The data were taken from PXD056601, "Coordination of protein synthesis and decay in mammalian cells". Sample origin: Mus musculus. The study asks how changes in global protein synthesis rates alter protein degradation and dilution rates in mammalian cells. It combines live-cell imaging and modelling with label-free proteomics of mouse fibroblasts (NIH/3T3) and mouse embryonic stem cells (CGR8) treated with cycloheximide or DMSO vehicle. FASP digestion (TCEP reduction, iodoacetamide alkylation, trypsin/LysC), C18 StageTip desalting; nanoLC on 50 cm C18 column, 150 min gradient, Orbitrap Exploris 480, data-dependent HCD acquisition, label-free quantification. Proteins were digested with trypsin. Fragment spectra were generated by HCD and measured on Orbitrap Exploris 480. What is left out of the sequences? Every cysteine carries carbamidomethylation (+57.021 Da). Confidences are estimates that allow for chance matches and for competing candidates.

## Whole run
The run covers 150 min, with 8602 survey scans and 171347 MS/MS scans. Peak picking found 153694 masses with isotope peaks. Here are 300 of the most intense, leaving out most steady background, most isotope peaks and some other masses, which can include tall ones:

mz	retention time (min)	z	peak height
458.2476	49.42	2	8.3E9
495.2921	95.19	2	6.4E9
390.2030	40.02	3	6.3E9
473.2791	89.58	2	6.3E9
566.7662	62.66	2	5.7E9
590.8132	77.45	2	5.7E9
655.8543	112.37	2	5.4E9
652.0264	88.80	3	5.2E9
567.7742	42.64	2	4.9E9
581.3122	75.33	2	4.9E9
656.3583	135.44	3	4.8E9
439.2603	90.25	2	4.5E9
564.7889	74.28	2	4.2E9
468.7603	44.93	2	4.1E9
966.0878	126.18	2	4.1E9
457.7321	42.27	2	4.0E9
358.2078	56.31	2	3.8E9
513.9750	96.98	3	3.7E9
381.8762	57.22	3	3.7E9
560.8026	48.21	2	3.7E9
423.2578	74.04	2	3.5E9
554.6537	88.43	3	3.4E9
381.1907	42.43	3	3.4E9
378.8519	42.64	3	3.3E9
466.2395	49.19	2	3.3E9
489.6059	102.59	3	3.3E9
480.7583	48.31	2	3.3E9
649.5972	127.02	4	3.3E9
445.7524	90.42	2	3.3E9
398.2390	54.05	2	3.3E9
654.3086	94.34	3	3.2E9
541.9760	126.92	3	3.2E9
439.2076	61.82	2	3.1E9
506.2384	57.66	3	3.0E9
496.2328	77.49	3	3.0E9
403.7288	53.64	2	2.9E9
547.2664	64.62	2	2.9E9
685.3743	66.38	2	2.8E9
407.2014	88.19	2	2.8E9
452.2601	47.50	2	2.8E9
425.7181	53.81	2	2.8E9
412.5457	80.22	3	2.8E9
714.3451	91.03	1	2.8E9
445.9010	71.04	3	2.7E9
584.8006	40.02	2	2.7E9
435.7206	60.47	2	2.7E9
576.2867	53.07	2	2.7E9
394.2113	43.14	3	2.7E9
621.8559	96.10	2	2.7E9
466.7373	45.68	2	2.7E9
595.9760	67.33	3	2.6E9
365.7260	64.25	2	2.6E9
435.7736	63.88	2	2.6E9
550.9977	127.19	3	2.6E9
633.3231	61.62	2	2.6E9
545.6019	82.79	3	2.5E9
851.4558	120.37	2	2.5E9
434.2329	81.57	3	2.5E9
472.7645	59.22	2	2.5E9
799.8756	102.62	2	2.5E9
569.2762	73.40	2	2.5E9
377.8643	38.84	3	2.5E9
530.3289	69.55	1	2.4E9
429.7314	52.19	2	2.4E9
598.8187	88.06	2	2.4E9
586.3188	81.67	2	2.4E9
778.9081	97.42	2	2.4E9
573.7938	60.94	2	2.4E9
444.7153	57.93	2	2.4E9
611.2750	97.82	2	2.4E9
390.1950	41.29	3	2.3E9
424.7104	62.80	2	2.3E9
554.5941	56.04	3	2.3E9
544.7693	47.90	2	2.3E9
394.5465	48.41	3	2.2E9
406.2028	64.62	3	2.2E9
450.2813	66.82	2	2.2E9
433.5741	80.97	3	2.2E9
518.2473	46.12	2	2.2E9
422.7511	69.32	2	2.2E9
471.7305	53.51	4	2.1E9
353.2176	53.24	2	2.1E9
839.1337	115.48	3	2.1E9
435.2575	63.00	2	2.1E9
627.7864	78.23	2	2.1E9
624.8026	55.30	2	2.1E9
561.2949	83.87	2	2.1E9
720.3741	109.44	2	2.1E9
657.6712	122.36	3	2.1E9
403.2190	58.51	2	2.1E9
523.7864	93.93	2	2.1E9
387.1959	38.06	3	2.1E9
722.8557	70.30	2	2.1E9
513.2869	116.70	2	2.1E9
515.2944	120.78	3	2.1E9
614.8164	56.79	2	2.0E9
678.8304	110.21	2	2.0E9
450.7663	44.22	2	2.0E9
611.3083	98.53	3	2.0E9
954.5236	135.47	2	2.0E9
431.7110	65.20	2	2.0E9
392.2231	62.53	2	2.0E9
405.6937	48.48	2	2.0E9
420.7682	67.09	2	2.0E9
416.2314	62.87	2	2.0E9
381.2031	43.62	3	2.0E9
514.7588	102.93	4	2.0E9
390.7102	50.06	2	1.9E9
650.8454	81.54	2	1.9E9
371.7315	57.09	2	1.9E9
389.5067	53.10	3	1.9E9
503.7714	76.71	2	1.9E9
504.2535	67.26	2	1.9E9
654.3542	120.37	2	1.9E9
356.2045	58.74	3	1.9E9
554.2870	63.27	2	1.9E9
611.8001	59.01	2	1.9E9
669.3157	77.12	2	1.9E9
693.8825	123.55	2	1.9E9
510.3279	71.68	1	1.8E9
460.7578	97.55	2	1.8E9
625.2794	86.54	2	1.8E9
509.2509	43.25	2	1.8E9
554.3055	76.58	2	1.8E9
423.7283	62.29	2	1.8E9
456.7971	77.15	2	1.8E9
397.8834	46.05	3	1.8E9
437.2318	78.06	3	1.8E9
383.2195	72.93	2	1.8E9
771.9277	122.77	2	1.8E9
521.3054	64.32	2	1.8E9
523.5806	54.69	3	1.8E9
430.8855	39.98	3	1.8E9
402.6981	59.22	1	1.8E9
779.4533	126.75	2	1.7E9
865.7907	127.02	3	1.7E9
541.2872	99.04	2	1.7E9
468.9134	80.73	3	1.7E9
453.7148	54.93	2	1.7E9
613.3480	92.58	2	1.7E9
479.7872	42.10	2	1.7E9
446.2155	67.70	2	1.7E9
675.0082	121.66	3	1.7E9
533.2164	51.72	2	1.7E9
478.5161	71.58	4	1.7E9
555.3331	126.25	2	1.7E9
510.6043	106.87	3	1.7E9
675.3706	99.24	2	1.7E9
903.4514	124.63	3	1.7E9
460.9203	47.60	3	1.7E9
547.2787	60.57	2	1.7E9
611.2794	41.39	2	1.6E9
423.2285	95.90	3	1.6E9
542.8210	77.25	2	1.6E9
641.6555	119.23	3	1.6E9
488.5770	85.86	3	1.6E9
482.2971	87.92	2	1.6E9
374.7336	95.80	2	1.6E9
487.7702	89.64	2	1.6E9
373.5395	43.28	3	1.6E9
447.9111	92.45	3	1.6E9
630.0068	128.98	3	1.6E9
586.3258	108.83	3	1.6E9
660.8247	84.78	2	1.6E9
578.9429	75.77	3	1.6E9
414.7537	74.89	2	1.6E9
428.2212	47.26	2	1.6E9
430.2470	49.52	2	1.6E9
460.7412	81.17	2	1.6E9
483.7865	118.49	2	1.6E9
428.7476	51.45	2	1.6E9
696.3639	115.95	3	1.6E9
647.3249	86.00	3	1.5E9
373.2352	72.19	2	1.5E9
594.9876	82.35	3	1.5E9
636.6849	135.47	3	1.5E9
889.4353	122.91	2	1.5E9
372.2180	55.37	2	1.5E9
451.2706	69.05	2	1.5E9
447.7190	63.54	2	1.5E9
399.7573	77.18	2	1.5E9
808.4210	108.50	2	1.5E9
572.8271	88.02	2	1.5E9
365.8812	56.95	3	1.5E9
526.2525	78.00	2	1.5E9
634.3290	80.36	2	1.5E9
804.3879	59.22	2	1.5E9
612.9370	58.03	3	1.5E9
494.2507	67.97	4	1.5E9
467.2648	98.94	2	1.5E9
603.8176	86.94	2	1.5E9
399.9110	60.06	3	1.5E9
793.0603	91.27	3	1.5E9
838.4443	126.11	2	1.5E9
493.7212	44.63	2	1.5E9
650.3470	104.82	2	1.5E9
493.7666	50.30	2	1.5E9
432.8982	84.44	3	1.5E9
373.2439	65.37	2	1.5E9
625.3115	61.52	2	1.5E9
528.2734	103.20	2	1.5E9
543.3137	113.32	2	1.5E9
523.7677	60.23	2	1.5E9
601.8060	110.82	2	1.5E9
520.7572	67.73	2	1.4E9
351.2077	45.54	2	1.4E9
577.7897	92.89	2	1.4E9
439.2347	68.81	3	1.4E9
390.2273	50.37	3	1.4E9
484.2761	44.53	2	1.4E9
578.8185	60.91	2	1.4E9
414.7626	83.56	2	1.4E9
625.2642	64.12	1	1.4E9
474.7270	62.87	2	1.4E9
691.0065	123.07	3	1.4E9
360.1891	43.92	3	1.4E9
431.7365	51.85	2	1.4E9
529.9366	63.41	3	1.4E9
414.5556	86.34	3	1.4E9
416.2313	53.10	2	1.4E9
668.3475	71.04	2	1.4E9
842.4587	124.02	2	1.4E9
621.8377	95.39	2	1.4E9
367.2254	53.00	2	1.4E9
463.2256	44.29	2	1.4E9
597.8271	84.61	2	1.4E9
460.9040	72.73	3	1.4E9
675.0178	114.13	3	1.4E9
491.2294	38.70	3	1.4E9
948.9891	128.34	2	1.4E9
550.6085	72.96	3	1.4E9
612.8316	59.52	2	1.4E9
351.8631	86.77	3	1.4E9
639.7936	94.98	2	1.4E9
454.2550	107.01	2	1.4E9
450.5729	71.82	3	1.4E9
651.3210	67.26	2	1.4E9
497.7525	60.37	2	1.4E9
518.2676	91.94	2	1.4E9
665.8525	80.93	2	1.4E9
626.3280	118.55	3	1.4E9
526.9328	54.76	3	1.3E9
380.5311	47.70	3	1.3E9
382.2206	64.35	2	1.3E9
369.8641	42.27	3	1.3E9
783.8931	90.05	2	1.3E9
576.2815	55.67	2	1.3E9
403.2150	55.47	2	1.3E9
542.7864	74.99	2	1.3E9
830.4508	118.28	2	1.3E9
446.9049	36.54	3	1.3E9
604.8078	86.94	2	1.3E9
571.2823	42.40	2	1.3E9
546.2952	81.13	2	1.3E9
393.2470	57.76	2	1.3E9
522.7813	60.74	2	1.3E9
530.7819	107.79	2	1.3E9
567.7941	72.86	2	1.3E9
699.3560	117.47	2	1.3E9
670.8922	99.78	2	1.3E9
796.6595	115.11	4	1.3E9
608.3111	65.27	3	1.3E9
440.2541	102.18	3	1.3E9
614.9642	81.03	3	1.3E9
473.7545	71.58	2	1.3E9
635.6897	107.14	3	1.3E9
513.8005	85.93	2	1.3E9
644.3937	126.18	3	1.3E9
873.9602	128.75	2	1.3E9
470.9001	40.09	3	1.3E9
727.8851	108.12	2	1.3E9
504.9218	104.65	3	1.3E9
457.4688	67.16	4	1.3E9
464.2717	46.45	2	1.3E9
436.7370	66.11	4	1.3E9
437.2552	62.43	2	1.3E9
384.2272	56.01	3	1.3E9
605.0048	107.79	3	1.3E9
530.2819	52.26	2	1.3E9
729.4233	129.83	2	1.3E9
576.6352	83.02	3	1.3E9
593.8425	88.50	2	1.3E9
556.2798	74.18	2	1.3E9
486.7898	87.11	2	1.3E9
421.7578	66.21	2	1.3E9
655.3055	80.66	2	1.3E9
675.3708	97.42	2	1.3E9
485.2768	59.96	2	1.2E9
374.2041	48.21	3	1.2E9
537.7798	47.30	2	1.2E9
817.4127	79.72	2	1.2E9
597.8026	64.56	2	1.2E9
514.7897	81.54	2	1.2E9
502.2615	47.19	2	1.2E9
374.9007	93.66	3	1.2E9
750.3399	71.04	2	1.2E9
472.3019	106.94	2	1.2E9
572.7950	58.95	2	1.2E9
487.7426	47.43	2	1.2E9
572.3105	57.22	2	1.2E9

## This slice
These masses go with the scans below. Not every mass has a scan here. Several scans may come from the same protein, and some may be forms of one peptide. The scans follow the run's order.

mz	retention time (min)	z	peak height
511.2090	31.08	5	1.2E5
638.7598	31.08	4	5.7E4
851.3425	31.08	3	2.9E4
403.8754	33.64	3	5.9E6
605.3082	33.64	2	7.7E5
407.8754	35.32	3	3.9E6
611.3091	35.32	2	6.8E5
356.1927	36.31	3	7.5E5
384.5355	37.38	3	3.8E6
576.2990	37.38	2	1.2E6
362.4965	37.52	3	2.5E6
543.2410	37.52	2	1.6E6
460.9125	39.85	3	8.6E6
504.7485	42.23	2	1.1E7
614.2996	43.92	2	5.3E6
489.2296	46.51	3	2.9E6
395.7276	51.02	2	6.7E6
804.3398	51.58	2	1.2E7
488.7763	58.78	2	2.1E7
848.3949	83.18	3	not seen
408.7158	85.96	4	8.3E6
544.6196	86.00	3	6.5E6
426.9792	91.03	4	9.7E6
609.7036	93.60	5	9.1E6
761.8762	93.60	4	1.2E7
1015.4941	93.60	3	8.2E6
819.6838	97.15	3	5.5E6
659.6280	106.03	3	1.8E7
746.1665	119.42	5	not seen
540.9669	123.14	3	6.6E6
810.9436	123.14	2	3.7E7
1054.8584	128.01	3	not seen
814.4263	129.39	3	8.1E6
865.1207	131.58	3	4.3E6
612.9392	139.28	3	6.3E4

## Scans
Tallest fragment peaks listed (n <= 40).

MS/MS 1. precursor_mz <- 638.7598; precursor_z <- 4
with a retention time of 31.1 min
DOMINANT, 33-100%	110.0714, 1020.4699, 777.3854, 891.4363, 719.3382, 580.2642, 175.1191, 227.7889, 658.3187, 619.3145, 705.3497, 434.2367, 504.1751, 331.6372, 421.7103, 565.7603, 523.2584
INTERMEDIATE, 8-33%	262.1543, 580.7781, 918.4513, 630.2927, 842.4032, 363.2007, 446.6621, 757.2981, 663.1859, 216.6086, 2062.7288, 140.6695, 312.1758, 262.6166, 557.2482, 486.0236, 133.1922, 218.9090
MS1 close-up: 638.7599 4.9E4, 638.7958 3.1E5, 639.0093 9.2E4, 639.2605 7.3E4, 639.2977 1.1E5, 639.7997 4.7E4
Peptide: HQGHSDDDDDDGVSTEHGHQAHR 90%
Labelled peaks:
110.0714 → H immonium
175.1191 → y1
312.1758 → y2
331.6372 → b6²⁺
421.7103 → y7²⁺
446.6621 → b8²⁺
504.1751 → b9²⁺
580.2642 → y10²⁺
658.3187 → y12²⁺
705.3497 → y6
842.4032 → y7
Probably mixed in: GAQENGTGQATSR/2 at m/z 638.80, with y3 363.2007, y4 434.2367, y6 619.3145, y8 777.3854, y10 1020.4699

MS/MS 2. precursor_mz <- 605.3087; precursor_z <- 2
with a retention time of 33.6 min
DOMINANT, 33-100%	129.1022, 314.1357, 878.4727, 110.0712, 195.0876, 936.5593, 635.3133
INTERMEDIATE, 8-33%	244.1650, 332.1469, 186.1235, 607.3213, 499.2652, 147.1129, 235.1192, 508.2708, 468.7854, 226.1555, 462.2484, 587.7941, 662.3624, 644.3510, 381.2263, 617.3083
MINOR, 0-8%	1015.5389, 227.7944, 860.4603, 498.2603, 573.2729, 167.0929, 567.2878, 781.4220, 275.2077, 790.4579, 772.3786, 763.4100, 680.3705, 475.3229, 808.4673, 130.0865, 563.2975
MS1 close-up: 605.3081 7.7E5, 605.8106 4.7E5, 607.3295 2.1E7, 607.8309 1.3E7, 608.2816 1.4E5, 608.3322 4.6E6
Peptide: GHHPTLGEHPK 99%
Labelled peaks:
110.0712 → H immonium
129.1022 → y1-H2O
130.0865 → y1-NH3
147.1129 → y1
167.0929 → a2
195.0876 → b2
226.1555 → y2-H2O
235.1192 → internal-HP
244.1650 → y2
314.1357 → b3-H2O
332.1469 → b3
381.2263 → y3
499.2652 → y9-H2O²⁺
508.2708 → y9²⁺
567.2878 → y5
635.3133 → internal-PTLGEH
662.3624 → y6-H2O
680.3705 → y6
763.4100 → y7-H2O
781.4220 → y7
860.4603 → y8-H2O
878.4727 → y8
1015.5389 → y9

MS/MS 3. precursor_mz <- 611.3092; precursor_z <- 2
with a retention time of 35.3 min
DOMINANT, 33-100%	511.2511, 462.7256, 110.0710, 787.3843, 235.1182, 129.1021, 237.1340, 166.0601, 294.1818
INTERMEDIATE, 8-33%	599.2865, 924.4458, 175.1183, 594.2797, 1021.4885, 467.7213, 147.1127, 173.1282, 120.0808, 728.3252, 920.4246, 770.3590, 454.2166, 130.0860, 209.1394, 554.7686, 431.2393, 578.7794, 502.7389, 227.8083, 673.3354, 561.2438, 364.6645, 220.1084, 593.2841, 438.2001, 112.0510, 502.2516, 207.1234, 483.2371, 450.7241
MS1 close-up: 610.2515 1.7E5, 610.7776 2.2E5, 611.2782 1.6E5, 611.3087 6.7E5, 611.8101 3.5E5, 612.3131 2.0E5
Peptide: ISPHNNQHFK 99%
Labelled peaks:
110.0710 → H immonium
120.0808 → F immonium
129.1021 → y1-H2O
130.0860 → y1-NH3
147.1127 → y1
173.1282 → a2
207.1234 → internal-PH-CO
235.1182 → internal-PH
294.1818 → y2
431.2393 → y3
454.2166 → y7-NH3²⁺
462.7256 → y7²⁺
502.7389 → y8-NH3²⁺
511.2511 → y8²⁺
554.7686 → y9²⁺
673.3354 → y5
728.3252 → internal-PHNNQH
770.3590 → y6-NH3
787.3843 → y6
924.4458 → y7
1021.4885 → y8

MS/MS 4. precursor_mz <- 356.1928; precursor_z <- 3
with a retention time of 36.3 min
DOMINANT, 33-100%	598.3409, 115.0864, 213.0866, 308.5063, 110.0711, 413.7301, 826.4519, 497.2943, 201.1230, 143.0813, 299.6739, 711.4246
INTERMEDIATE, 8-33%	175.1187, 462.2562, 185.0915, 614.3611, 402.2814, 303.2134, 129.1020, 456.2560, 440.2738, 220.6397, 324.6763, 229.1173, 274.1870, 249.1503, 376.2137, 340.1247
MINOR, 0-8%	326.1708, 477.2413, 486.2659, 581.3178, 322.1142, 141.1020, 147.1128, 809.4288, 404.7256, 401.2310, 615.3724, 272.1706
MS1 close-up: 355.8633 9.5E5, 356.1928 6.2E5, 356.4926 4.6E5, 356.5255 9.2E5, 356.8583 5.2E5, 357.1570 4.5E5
Peptide: LSDHPDVRK 99%
Labelled peaks:
110.0711 → H immonium
129.1020 → y1-H2O
147.1128 → y1
201.1230 → b2
303.2134 → y2
376.2137 → y6²⁺
402.2814 → y3
477.2413 → y8²⁺
614.3611 → y5
Probably mixed in: AAPDITGHKR/3 at m/z 355.86, with b2 143.0813, y1 175.1187, y3 440.2738, y4 497.2943, y5 598.3409, y6 711.4246, y7 826.4519

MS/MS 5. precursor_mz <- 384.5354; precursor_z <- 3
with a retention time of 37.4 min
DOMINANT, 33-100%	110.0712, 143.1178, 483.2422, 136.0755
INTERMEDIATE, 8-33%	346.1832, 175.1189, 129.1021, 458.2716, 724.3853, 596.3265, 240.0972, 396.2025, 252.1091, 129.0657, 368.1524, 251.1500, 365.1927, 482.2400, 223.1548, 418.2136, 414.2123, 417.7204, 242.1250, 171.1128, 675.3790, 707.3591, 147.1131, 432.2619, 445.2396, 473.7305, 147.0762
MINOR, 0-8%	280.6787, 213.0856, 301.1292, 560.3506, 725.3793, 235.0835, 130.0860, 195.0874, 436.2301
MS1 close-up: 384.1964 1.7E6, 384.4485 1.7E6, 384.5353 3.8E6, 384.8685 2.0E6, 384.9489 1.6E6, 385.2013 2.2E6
Peptide: AVEQQLHGNR 99%
Labelled peaks:
110.0712 → H immonium
143.1178 → a2
171.1128 → b2
175.1189 → y1
195.0874 → internal-HG
223.1548 → internal-LH-CO
242.1250 → y4²⁺
251.1500 → internal-LH
346.1832 → y3
418.2136 → y7-NH3²⁺
436.2301 → internal-QLHG
482.2400 → y8-H2O²⁺
483.2422 → y4
596.3265 → y5
707.3591 → y6-NH3
724.3853 → y6

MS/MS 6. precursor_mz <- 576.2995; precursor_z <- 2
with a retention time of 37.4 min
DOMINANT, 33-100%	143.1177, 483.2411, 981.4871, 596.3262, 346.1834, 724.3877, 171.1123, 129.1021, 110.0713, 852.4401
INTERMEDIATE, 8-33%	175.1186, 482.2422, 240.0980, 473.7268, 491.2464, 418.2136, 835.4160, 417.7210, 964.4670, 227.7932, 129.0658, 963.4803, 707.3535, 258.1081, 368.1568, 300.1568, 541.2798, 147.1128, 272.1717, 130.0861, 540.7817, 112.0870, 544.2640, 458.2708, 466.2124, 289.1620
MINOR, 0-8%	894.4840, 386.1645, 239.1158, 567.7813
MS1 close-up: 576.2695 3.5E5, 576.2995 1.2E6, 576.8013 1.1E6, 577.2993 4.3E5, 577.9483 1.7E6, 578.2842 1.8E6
Same neutral mass as scan 5, at another charge and at about the same time. Recurring here: that scan's b2, y1, y3, y4, y5 and y6.
Peptide: AVEQQLHGNR 99%
Labelled peaks:
110.0713 → H immonium
112.0870 → R-NH3 immonium
143.1177 → a2
171.1123 → b2
175.1186 → y1
240.0980 → internal-EQ-H2O
258.1081 → internal-EQ
289.1620 → y2
300.1568 → b3
346.1834 → y3
368.1568 → internal-EQQ-H2O
386.1645 → internal-EQQ
418.2136 → y7-NH3²⁺
466.2124 → y4-NH3
482.2422 → y8-H2O²⁺
483.2411 → y4
491.2464 → y8²⁺
540.7817 → y9²⁺
541.2798 → y9²⁺ M+1
567.7813 → parent-NH3²⁺
596.3262 → y5
707.3535 → y6-NH3
724.3877 → y6
835.4160 → y7-NH3
852.4401 → y7
963.4803 → y8-H2O
964.4670 → y8-NH3
981.4871 → y8

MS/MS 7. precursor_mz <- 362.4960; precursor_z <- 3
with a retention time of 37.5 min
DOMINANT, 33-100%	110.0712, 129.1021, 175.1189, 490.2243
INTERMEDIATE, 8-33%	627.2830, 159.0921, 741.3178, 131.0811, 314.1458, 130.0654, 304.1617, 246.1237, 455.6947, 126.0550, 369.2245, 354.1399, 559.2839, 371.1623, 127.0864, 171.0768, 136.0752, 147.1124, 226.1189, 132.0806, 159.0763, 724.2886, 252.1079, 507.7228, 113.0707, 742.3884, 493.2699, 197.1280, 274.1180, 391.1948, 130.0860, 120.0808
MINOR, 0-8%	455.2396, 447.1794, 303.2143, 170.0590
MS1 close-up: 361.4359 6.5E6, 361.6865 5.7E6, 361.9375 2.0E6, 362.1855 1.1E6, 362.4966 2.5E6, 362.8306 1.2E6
Peptide: ASWNHGEER 99%
Labelled peaks:
110.0712 → H immonium
131.0811 → a2
159.0763 → b2
159.0921 → W immonium
175.1189 → y1
246.1237 → internal-SW-CO
252.1079 → internal-NH
274.1180 → internal-SW
304.1617 → y2
314.1458 → y5²⁺
447.1794 → b8-H2O²⁺
455.6947 → y7-NH3²⁺
490.2243 → y4
507.7228 → y8²⁺
627.2830 → y5

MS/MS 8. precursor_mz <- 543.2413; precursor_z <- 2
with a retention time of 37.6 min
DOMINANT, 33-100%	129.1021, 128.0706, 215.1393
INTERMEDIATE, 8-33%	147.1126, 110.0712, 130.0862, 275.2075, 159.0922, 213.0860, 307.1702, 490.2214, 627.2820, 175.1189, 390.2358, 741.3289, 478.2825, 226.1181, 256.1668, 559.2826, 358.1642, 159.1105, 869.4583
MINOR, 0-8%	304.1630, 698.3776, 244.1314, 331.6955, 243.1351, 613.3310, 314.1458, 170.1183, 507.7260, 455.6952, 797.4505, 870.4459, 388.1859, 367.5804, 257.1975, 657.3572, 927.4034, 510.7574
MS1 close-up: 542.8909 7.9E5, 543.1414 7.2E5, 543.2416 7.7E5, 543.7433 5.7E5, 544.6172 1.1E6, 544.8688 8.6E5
The same neutral mass as scan 7, at another charge and at about the same time. The peaks in common include that scan's y1, y2, y4, y5, y5²⁺ and y8²⁺.
Peptide: ASWNHGEER 99%
Labelled peaks:
110.0712 → H immonium
159.0922 → W immonium
175.1189 → y1
304.1630 → y2
314.1458 → y5²⁺
455.6952 → y7-NH3²⁺
490.2214 → y4
507.7260 → y8²⁺
627.2820 → y5
741.3289 → y6
927.4034 → y7

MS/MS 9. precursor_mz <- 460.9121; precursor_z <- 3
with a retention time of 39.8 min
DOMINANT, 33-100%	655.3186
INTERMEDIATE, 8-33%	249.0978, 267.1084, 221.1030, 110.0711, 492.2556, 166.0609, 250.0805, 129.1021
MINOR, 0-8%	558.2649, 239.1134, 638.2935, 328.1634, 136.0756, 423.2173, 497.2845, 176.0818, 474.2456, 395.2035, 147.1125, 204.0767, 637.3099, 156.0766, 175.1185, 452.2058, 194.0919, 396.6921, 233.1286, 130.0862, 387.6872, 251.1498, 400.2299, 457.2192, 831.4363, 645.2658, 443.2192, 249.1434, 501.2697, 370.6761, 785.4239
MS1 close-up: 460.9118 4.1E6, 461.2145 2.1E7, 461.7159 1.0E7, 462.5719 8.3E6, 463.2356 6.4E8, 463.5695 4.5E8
Peptide: IHEGLTSRPNEK 90%
Labelled peaks:
110.0711 → H immonium
129.1021 → y1-H2O
130.0862 → y1-NH3
147.1125 → y1
251.1498 → b2
423.2173 → y11³⁺
501.2697 → y9²⁺
831.4363 → y7

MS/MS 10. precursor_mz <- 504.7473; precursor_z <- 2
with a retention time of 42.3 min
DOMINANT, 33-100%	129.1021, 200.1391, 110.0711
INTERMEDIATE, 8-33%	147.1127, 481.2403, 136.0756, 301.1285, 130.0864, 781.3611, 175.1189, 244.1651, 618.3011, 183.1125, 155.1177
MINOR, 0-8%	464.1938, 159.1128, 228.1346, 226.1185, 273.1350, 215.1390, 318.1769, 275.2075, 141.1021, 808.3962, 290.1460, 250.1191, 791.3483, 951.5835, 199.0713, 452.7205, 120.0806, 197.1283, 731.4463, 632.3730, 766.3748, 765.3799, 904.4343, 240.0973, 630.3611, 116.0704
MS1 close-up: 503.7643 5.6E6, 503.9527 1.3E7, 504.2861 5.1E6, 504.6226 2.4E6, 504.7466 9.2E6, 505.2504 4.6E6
Peptide: NIYHYGNK 99%
Labelled peaks:
110.0711 → H immonium
129.1021 → y1-H2O
130.0864 → y1-NH3
136.0756 → Y immonium
147.1127 → y1
200.1391 → a2
228.1346 → b2
273.1350 → internal-YH-CO
301.1285 → internal-YH
318.1769 → y3
464.1938 → internal-YHY
481.2403 → y4
618.3011 → y5
781.3611 → y6

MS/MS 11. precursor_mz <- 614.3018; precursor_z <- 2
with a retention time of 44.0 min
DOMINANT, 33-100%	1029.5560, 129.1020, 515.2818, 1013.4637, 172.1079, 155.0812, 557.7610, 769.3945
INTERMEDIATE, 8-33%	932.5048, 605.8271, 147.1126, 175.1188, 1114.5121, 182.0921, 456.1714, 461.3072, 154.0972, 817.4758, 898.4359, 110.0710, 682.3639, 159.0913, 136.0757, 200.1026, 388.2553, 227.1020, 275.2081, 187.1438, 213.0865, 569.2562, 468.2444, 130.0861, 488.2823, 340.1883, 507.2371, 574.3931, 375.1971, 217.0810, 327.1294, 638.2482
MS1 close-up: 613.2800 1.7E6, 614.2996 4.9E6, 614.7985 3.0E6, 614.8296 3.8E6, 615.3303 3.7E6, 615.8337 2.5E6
Peptide: ITDESGHLAER 99%
Labelled peaks:
110.0710 → H immonium
175.1188 → y1
187.1438 → a2
375.1971 → y3
488.2823 → y4
507.2371 → y9²⁺
557.7610 → y10²⁺
682.3639 → y6
769.3945 → y7
898.4359 → y8
1013.4637 → y9
1114.5121 → y10
Probably mixed in: QAPDNEISVKK/2 at m/z 614.83, with y1 147.1126, b2 200.1026, y2 275.2081, y4 461.3072, y5 574.3931, y7 817.4758, y8 932.5048, y9 1029.5560

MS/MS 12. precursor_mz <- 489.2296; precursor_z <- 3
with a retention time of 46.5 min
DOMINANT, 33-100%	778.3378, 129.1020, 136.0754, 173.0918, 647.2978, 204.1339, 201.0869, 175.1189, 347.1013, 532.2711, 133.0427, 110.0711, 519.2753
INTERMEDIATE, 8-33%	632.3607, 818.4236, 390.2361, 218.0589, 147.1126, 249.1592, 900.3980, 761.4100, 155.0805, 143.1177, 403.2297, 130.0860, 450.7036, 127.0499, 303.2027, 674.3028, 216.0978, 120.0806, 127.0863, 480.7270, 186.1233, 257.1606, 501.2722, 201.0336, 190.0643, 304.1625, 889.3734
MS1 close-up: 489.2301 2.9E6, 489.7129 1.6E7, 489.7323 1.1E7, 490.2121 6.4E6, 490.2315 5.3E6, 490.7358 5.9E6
Peptide: YLSTTPETTHCR 50%
Labelled peaks:
110.0711 → H immonium
133.0427 → C(cam) immonium
136.0754 → Y immonium
175.1189 → y1
249.1592 → a2
450.7036 → y7²⁺
674.3028 → y5
900.3980 → y7
Probably mixed in: CGEIESVGK/2 at m/z 489.73, with y1 147.1126, y2 204.1339, b2 218.0589, y3 303.2027, b3 347.1013, y4 390.2361, y5 519.2753, y6 632.3607, y8 818.4236

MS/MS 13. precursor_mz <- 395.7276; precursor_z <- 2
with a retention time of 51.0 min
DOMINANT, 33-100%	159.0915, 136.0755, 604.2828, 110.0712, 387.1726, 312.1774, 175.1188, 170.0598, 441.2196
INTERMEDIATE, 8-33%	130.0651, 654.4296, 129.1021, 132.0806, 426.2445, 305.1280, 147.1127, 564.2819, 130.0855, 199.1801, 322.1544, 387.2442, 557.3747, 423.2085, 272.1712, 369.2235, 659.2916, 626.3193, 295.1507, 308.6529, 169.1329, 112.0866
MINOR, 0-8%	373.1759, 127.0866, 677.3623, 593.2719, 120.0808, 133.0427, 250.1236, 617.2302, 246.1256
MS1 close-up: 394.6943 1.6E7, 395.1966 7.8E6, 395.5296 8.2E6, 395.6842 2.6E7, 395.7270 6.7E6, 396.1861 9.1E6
Peptide: LLSMQAK 50% or LLCSVAK 15%
Different peptides fit this precursor.
Labelled peaks (first sequence):
129.1021 → y1-H2O
130.0855 → y1-NH3
147.1127 → y1
199.1801 → a2
564.2819 → y5
677.3623 → y6

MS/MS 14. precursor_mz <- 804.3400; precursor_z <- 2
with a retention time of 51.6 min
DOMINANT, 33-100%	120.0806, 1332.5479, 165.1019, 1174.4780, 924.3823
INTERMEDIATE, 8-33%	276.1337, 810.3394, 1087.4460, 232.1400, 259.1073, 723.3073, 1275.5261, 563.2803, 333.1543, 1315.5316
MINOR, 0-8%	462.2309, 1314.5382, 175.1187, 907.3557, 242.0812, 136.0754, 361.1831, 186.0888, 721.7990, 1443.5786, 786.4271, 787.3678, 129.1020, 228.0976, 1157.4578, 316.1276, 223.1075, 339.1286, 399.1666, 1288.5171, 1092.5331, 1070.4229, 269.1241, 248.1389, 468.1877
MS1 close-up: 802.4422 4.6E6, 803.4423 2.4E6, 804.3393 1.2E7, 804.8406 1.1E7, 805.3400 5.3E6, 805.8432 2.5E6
Peptide: FQGTSYNSCTTEGR 99%
Labelled peaks:
120.0806 → F immonium
136.0754 → Y immonium
175.1187 → y1
186.0888 → internal-QG
232.1400 → y2
248.1389 → a2
259.1073 → b2-NH3
276.1337 → b2
316.1276 → b3-NH3
333.1543 → b3
361.1831 → y3
462.2309 → y4
563.2803 → y5
721.7990 → y13-H2O²⁺
723.3073 → y6
810.3394 → y7
907.3557 → y8-NH3
924.3823 → y8
1070.4229 → y9-NH3
1087.4460 → y9
1157.4578 → y10-NH3
1174.4780 → y10
1275.5261 → y11
1314.5382 → y12-H2O
1315.5316 → y12-NH3
1332.5479 → y12
1443.5786 → y13-NH3

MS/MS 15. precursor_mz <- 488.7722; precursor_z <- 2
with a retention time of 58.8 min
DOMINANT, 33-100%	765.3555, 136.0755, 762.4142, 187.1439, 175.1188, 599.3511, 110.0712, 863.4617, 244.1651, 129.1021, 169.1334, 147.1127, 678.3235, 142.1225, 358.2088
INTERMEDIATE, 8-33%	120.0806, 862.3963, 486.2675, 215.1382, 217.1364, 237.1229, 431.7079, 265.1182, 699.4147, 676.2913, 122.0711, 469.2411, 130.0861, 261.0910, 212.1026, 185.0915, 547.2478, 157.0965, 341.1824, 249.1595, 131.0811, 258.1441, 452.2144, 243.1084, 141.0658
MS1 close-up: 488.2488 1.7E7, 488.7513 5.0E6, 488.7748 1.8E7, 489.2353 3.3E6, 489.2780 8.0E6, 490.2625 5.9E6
Peptide: ITYLQNPK 90%
Labelled peaks:
129.1021 → y1-H2O
130.0861 → y1-NH3
136.0755 → Y immonium
147.1127 → y1
187.1439 → a2
212.1026 → internal-NP
215.1382 → b2
237.1229 → internal-TY-CO
243.1084 → internal-QN
244.1651 → y2
265.1182 → internal-TY
341.1824 → y3-NH3
358.2088 → y3
469.2411 → y4-NH3
486.2675 → y4
599.3511 → y5
762.4142 → y6
863.4617 → y7

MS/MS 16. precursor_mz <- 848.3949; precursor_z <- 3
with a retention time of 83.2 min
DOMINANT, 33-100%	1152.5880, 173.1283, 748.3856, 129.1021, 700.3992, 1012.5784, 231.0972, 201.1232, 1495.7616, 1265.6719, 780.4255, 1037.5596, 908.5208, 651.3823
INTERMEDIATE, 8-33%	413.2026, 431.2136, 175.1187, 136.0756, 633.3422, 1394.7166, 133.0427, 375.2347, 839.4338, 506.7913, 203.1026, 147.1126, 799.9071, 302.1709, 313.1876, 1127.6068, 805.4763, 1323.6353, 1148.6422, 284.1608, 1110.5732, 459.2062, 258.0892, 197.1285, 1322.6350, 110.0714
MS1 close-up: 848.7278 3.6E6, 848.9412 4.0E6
Peptide: VPCNFTMTAACYDPSKPQTQVK 90%
Labelled peaks:
129.1021 → y1-H2O
133.0427 → C(cam) immonium
136.0756 → Y immonium
147.1126 → y1
197.1285 → b2
506.7913 → y9²⁺
700.3992 → y6
1012.5784 → y9
1110.5732 → y10-NH3
1127.6068 → y10
Probably mixed in: TVTEIDEKEYISLR/2 at m/z 848.44, with y1 175.1187, b2 201.1232, b3 302.1709, y3 375.2347, b4 431.2136, y5 651.3823, y6 780.4255, y7 908.5208, y8 1037.5596, y9 1152.5880, y10 1265.6719, y11 1394.7166, y12 1495.7616

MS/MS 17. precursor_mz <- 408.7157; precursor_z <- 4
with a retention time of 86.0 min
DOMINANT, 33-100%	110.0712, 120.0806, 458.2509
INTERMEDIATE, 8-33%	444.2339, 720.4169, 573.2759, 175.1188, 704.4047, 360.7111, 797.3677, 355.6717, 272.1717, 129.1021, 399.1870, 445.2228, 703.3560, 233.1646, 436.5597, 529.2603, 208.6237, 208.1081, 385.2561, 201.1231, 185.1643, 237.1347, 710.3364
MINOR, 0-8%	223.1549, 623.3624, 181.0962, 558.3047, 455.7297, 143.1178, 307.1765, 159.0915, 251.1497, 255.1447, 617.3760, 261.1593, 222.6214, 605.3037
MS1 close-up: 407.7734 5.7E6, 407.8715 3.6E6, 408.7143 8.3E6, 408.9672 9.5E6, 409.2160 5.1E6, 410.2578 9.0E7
Peptide: QPVHIFLSHDWPR 99%
Labelled peaks:
110.0712 → H immonium
120.0806 → F immonium
159.0915 → W immonium
175.1188 → y1
201.1231 → internal-LS
208.1081 → b2-H2O
222.6214 → b4-H2O²⁺
223.1549 → internal-HI-CO
233.1646 → internal-IF-CO
237.1347 → internal-VH
251.1497 → internal-HI
255.1447 → y2-NH3
261.1593 → internal-IF
272.1717 → y2
307.1765 → b3-H2O
355.6717 → y5²⁺
399.1870 → y6²⁺
436.5597 → y10³⁺
444.2339 → b4-H2O
445.2228 → b4-NH3
455.7297 → y7²⁺
458.2509 → y3
529.2603 → y8²⁺
558.3047 → b5-NH3
573.2759 → y4
710.3364 → y5
797.3677 → y6

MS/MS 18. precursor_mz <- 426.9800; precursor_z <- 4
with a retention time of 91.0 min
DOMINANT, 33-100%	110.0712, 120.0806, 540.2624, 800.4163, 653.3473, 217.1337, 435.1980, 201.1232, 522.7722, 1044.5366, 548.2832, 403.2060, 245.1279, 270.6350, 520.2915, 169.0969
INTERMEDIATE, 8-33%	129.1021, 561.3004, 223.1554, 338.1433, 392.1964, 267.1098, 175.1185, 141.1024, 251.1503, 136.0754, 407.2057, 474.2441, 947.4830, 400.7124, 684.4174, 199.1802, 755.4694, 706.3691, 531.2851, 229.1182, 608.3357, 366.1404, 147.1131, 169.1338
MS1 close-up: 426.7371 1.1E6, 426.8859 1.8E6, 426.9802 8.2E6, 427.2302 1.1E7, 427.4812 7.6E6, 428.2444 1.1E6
Peptide: LPAEHIPFFLHNNR 99%
Labelled peaks:
110.0712 → H immonium
120.0806 → F immonium
141.1024 → internal-PA-CO
169.0969 → internal-PA
175.1185 → y1
217.1337 → internal-PF-CO
223.1554 → internal-HI-CO
245.1279 → internal-PF
251.1503 → internal-HI
267.1098 → internal-EH
270.6350 → y4²⁺
338.1433 → internal-AEH
392.1964 → y6-NH3²⁺
400.7124 → y6²⁺
403.2060 → y3
435.1980 → internal-PAEH
474.2441 → y7²⁺
520.2915 → a5
522.7722 → y8²⁺
540.2624 → y4
548.2832 → b5
653.3473 → y5
800.4163 → y6
947.4830 → y7
1044.5366 → y8

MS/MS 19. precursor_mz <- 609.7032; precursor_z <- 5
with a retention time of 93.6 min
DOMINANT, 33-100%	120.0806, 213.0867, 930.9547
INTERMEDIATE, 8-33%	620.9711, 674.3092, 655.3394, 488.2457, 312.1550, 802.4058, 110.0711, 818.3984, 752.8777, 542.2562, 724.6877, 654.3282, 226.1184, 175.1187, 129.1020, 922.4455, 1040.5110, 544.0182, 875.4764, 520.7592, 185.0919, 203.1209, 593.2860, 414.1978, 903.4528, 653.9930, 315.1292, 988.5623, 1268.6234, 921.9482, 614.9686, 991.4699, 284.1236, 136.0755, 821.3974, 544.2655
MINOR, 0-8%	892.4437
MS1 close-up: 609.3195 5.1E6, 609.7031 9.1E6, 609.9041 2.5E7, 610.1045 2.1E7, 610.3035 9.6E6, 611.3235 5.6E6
Peptide: GGAEVQIFAPDVPQMHVIDHTKGEPSER 99%
Labelled peaks:
110.0711 → H immonium
120.0806 → F immonium
175.1187 → y1
185.0919 → internal-PS
213.0867 → internal-PD
226.1184 → internal-PQ
284.1236 → internal-APD
312.1550 → internal-PDV
315.1292 → b4
414.1978 → b5
488.2457 → y4
520.7592 → y9²⁺
542.2562 → b6
593.2860 → internal-PQMHV
620.9711 → y16³⁺
653.9930 → y17³⁺
654.3282 → y17³⁺ M+1
655.3394 → b7
674.3092 → y6
724.6877 → y19³⁺
752.8777 → y13²⁺
802.4058 → b8
818.3984 → y14²⁺
903.4528 → y8
921.9482 → y16-H2O²⁺
922.4455 → y16-NH3²⁺
930.9547 → y16²⁺
1040.5110 → y9
1268.6234 → y11

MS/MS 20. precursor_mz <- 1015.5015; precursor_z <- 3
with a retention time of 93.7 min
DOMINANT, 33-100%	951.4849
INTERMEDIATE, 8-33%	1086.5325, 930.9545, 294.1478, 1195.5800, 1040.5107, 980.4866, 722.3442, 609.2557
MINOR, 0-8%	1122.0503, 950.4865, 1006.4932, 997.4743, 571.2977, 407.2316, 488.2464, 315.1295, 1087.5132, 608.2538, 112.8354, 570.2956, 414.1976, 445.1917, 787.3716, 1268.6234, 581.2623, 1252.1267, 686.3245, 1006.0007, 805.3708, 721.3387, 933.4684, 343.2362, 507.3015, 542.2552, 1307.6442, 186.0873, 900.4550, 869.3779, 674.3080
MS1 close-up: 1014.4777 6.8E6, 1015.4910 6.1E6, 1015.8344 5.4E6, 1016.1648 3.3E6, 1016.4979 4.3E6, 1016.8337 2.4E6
The same neutral mass as scan 19, in a different charge state and at about the same time. Shared peaks include scan 19's b4, b5, b6, y4, y6, y9, y11 and y16²⁺.
Peptide: GGAEVQIFAPDVPQMHVIDHTKGEPSER 90%
Labelled peaks:
186.0873 → b3
315.1295 → b4
414.1976 → b5
488.2464 → y4
542.2552 → b6
674.3080 → y6
930.9545 → y16²⁺
980.4866 → y17²⁺
1040.5107 → y9
1086.5325 → y19²⁺
1122.0503 → b21²⁺
1195.5800 → y21²⁺
1252.1267 → y22²⁺
1268.6234 → y11
1307.6442 → y23-NH3²⁺

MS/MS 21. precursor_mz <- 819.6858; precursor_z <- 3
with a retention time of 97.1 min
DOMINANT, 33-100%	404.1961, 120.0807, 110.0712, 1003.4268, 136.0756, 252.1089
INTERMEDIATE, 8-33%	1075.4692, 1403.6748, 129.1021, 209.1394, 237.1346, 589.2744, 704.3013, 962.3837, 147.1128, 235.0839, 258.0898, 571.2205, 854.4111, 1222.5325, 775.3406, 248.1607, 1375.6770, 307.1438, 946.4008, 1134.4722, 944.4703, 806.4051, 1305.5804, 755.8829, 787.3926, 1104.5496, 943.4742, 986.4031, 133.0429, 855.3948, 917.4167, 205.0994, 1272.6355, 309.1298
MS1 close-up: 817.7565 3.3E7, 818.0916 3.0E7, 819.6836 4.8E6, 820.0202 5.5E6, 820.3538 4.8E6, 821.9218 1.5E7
Peptide: YGFCPHEALFTMGGNADGQPCK 99%
Labelled peaks:
110.0712 → H immonium
120.0807 → F immonium
129.1021 → y1-H2O
133.0429 → C(cam) immonium
136.0756 → Y immonium
147.1128 → y1
205.0994 → internal-GF
258.0898 → internal-CP
307.1438 → y2
404.1961 → y3
589.2744 → y5
704.3013 → y6
775.3406 → y7
946.4008 → y9
962.3837 → b8
986.4031 → y10-NH3
1003.4268 → y10
1075.4692 → b9
1134.4722 → y11
1222.5325 → b10
1305.5804 → b11-H2O

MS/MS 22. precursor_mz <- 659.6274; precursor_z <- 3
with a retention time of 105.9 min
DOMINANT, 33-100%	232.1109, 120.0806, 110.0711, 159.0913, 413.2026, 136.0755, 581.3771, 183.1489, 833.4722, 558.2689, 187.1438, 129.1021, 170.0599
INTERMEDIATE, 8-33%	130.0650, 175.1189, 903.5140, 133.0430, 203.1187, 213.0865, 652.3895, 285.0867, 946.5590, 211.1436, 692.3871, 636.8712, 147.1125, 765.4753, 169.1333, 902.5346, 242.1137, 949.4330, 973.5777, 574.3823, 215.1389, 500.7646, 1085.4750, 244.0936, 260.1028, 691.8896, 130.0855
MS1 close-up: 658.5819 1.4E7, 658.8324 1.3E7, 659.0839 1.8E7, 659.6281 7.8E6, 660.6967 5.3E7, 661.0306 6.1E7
Peptide: WDYSATEETMKEVMEK 60%
Labelled peaks:
129.1021 → y1-H2O
130.0855 → y1-NH3
136.0755 → Y immonium
147.1125 → y1
159.0913 → W immonium

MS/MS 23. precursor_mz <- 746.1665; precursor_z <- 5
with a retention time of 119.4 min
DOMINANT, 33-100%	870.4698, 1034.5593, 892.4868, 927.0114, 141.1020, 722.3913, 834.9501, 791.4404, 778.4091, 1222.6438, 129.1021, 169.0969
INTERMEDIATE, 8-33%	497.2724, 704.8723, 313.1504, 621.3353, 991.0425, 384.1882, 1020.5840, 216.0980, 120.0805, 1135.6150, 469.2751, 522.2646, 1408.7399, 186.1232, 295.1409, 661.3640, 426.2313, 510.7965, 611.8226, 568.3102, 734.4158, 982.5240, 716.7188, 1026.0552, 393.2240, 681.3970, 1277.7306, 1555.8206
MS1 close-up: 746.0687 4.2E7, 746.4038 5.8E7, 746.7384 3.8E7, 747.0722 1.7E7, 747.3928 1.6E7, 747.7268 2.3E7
Peptide: no confident match
Some peaks fit a peptide that may have been co-isolated: APSQLALFSVSDKTGLVEFAR/3 at m/z 746.07, with b2 169.0969, b4 384.1882, y3 393.2240, b5 497.2724, y4 522.2646, b6 568.3102, y5 621.3353, b7 681.3970, y6 734.4158, y7 791.4404, y8 892.4868, y9 1020.5840, y10 1135.6150, y11 1222.6438, y13 1408.7399, y14 1555.8206

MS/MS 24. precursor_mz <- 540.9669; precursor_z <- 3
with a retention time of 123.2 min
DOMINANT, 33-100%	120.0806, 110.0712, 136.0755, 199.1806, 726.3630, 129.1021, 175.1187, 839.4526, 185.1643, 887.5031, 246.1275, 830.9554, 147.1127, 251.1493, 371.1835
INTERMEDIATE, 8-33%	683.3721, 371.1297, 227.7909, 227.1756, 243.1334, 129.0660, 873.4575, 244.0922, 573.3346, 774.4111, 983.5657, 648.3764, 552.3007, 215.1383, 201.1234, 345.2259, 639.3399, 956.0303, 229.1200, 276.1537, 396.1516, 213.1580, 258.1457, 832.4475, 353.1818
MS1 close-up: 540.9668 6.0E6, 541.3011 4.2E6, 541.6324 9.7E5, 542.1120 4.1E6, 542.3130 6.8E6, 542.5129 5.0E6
Peptide: LEQLQAVLSSYLEK 99%
Labelled peaks:
129.1021 → y1-H2O
136.0755 → Y immonium
147.1127 → y1
215.1383 → a2
243.1334 → b2
258.1457 → y2-H2O
276.1537 → y2
353.1818 → b3-H2O
552.3007 → y4
639.3399 → y5
683.3721 → b6
726.3630 → y6
839.4526 → y7

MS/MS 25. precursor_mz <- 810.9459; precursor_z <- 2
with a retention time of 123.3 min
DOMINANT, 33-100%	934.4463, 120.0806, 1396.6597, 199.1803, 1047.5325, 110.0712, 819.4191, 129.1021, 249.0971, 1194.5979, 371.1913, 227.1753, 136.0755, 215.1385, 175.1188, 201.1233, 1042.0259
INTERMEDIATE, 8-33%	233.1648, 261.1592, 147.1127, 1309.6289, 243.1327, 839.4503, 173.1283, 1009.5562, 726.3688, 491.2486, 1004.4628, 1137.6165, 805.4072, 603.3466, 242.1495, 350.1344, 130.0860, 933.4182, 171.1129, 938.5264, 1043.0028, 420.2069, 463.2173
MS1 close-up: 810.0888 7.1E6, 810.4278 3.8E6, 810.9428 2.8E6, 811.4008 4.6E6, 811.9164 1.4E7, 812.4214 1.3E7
Same neutral mass as scan 24, at another charge and at about the same time. Shared peaks include that scan's b2, y1, y6 and y7.
Peptide: LEQLQAVLSSYLEK 99%
Labelled peaks:
129.1021 → y1-H2O
130.0860 → y1-NH3
136.0755 → Y immonium
147.1127 → y1
215.1385 → a2
243.1327 → b2
371.1913 → b3
726.3688 → y6
839.4503 → y7
938.5264 → y8
1009.5562 → y9
1137.6165 → y10
Probably mixed in: LLSDFLDSEVSELR/2 at m/z 811.92, with y1 175.1188, b2 227.1753, y5 603.3466, y7 819.4191, y8 934.4463, y9 1047.5325, y10 1194.5979, y11 1309.6289, y12 1396.6597

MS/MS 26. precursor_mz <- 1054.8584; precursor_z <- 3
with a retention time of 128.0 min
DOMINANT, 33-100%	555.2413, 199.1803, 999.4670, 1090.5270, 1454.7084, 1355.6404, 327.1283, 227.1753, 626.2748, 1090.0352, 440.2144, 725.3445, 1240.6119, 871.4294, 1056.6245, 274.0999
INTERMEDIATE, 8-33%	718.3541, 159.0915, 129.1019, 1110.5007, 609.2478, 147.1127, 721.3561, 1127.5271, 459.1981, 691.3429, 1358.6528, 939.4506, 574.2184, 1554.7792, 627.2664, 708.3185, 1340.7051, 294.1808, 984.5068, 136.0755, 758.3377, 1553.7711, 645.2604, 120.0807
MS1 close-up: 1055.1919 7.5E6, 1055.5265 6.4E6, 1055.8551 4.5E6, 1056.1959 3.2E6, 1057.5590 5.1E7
Peptide: LIADSWNAIPDNLDAVVDLQGGGHSYFFK 90%
Labelled peaks:
120.0807 → F immonium
129.1019 → y1-H2O
136.0755 → Y immonium
147.1127 → y1
159.0915 → W immonium
199.1803 → a2
227.1753 → b2
294.1808 → y2
327.1283 → internal-PDN
440.2144 → internal-IPDN
459.1981 → internal-SWNA
555.2413 → internal-PDNLD
626.2748 → internal-PDNLDA
691.3429 → y5
871.4294 → b8
984.5068 → b9
999.4670 → y9
1090.0352 → y20²⁺
1110.5007 → y10-NH3
1127.5271 → y10
1240.6119 → y11
1355.6404 → y12
1454.7084 → y13
1553.7711 → y14
1554.7792 → y14 M+1

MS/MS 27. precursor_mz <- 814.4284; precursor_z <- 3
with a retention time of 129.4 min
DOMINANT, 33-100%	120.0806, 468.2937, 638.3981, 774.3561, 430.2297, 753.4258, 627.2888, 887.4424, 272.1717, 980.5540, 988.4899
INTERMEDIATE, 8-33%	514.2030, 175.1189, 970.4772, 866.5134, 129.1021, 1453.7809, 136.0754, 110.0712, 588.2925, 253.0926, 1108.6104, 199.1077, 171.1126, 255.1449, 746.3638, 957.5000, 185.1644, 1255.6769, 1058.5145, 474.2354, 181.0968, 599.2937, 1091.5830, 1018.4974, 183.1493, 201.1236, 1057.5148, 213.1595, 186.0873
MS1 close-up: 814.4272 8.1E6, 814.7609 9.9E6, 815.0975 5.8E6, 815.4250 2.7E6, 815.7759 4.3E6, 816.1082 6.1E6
Peptide: DHGGFLFITPTFQNLDGLPVPR 99%
Labelled peaks:
110.0712 → H immonium
120.0806 → F immonium
171.1126 → internal-GL
175.1189 → y1
181.0968 → internal-TP-H2O
199.1077 → internal-TP
253.0926 → b2
255.1449 → y2-NH3
272.1717 → y2
468.2937 → y4
474.2354 → internal-PTFQ
514.2030 → b5
599.2937 → a6
627.2888 → b6
638.3981 → y6
746.3638 → a7
753.4258 → y7
774.3561 → b7
866.5134 → y8
887.4424 → b8
970.4772 → b9-H2O
980.5540 → y9
988.4899 → b9
1091.5830 → y10-NH3
1108.6104 → y10
1255.6769 → y11
1453.7809 → y13

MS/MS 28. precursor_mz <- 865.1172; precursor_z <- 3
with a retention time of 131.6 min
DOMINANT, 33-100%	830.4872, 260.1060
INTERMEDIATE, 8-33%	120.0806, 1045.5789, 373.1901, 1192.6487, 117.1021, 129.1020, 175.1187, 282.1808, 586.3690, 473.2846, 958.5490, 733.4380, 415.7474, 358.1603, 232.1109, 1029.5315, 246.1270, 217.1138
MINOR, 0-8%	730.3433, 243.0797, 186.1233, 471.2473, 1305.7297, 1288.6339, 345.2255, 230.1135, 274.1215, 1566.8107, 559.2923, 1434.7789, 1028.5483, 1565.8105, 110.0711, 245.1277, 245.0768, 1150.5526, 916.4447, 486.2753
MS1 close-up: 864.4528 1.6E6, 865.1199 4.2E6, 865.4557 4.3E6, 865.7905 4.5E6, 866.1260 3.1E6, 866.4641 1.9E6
Peptide: VCIIDEIGKMELFSQPFIQAVR 99%
Labelled peaks:
120.0806 → F immonium
175.1187 → y1
186.1233 → internal-GK
232.1109 → a2
245.0768 → internal-DE
245.1277 → internal-PF
246.1270 → internal-CI-CO
260.1060 → b2
274.1215 → internal-CI
345.2255 → y3
358.1603 → internal-IDE
373.1901 → b3
415.7474 → y7²⁺
471.2473 → internal-IIDE
473.2846 → y4
486.2753 → b4
586.3690 → y5
730.3433 → b6
733.4380 → y6
830.4872 → y7
958.5490 → y8
1028.5483 → b9
1045.5789 → y9
1192.6487 → y10
1288.6339 → b11
1305.7297 → y11
1434.7789 → y12
1565.8105 → y13
1566.8107 → y13 M+1

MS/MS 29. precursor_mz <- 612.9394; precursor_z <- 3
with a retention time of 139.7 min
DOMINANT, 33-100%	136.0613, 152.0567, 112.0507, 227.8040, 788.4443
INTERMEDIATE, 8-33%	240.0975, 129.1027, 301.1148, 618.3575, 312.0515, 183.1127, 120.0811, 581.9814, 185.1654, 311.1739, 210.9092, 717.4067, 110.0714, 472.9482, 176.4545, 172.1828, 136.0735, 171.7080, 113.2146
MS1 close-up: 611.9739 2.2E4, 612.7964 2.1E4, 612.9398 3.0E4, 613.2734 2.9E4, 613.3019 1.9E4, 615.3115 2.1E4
Peptide: none found

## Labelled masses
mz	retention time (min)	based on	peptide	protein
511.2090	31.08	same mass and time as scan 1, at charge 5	HQGHSDDDDDDGVSTEHGHQAHR	Hrc
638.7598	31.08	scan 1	HQGHSDDDDDDGVSTEHGHQAHR	Hrc
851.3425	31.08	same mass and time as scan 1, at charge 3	HQGHSDDDDDDGVSTEHGHQAHR	Hrc
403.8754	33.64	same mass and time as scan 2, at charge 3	GHHPTLGEHPK	Eogt
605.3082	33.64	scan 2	GHHPTLGEHPK	Eogt
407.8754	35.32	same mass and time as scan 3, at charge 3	ISPHNNQHFK	Nf1
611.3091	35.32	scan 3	ISPHNNQHFK	Nf1
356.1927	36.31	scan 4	LSDHPDVRK	Aldh1l1
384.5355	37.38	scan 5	AVEQQLHGNR	Parp4
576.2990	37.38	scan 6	AVEQQLHGNR	Parp4
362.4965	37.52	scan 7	ASWNHGEER	Ylpm1
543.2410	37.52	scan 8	ASWNHGEER	Ylpm1
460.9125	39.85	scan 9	IHEGLTSRPNEK	Zfyve16
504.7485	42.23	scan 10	NIYHYGNK	Dbr1
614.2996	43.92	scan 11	ITDESGHLAER	Ylpm1
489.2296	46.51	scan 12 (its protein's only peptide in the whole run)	YLSTTPETTHCR (uncertain)	Zbtb20, if the peptide is right (rests on one peptide)
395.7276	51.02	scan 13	LLSMQAK (only a guess)	-
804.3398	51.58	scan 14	FQGTSYNSCTTEGR	Mmp2
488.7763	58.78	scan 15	ITYLQNPK	Fut8
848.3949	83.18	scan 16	VPCNFTMTAACYDPSKPQTQVK	Dbr1
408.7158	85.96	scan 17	QPVHIFLSHDWPR	Dbr1
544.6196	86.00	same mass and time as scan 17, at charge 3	QPVHIFLSHDWPR	Dbr1
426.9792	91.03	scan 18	LPAEHIPFFLHNNR	Eogt
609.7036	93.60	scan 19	GGAEVQIFAPDVPQMHVIDHTKGEPSER	Gatd3
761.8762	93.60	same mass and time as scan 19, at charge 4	GGAEVQIFAPDVPQMHVIDHTKGEPSER	Gatd3
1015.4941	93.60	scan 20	GGAEVQIFAPDVPQMHVIDHTKGEPSER	Gatd3
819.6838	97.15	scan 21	YGFCPHEALFTMGGNADGQPCK	Mmp2
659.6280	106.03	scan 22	WDYSATEETMKEVMEK (uncertain)	Dbr1, if the peptide is right
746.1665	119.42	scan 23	unlabelled	-
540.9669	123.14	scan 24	LEQLQAVLSSYLEK	Wdr18
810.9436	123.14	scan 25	LEQLQAVLSSYLEK	Wdr18
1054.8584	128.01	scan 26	LIADSWNAIPDNLDAVVDLQGGGHSYFFK	Mmp2
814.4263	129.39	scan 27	DHGGFLFITPTFQNLDGLPVPR	Zfyve16
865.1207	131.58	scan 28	VCIIDEIGKMELFSQPFIQAVR	Ntpcr
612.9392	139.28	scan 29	unlabelled	-

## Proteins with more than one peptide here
- Scans 2 and 18: 2 peptides of EGF domain-specific O-linked N-acetylglucosamine transferase (Eogt, Q8BYW9). These scans cover residues 42-55 and 480-490 of its 527 residues.
- Scans 7, 8 and 11: 2 peptides of YLP motif-containing protein 1 (Ylpm1, D3YWX2). These scans cover residues 1186-1194 and 2121-2131 of its 2139 residues.
- Scans 9 and 27: 2 peptides of Zinc finger FYVE domain-containing protein 16 (Zfyve16, Q80U44). These scans cover residues 81-92 and 1136-1157 of its 1528 residues.
- Scans 10, 16 and 17: 3 peptides of Lariat debranching enzyme (Dbr1, Q923B1). These scans cover residues 166-186 and 337-358 of its 550 residues. Scan 22 may belong here too.
- Scans 14, 21 and 26: 3 peptides of 72 kDa type IV collagenase (Mmp2, P33434). These scans cover residues 271-292, 297-310 and 607-635 of its 662 residues.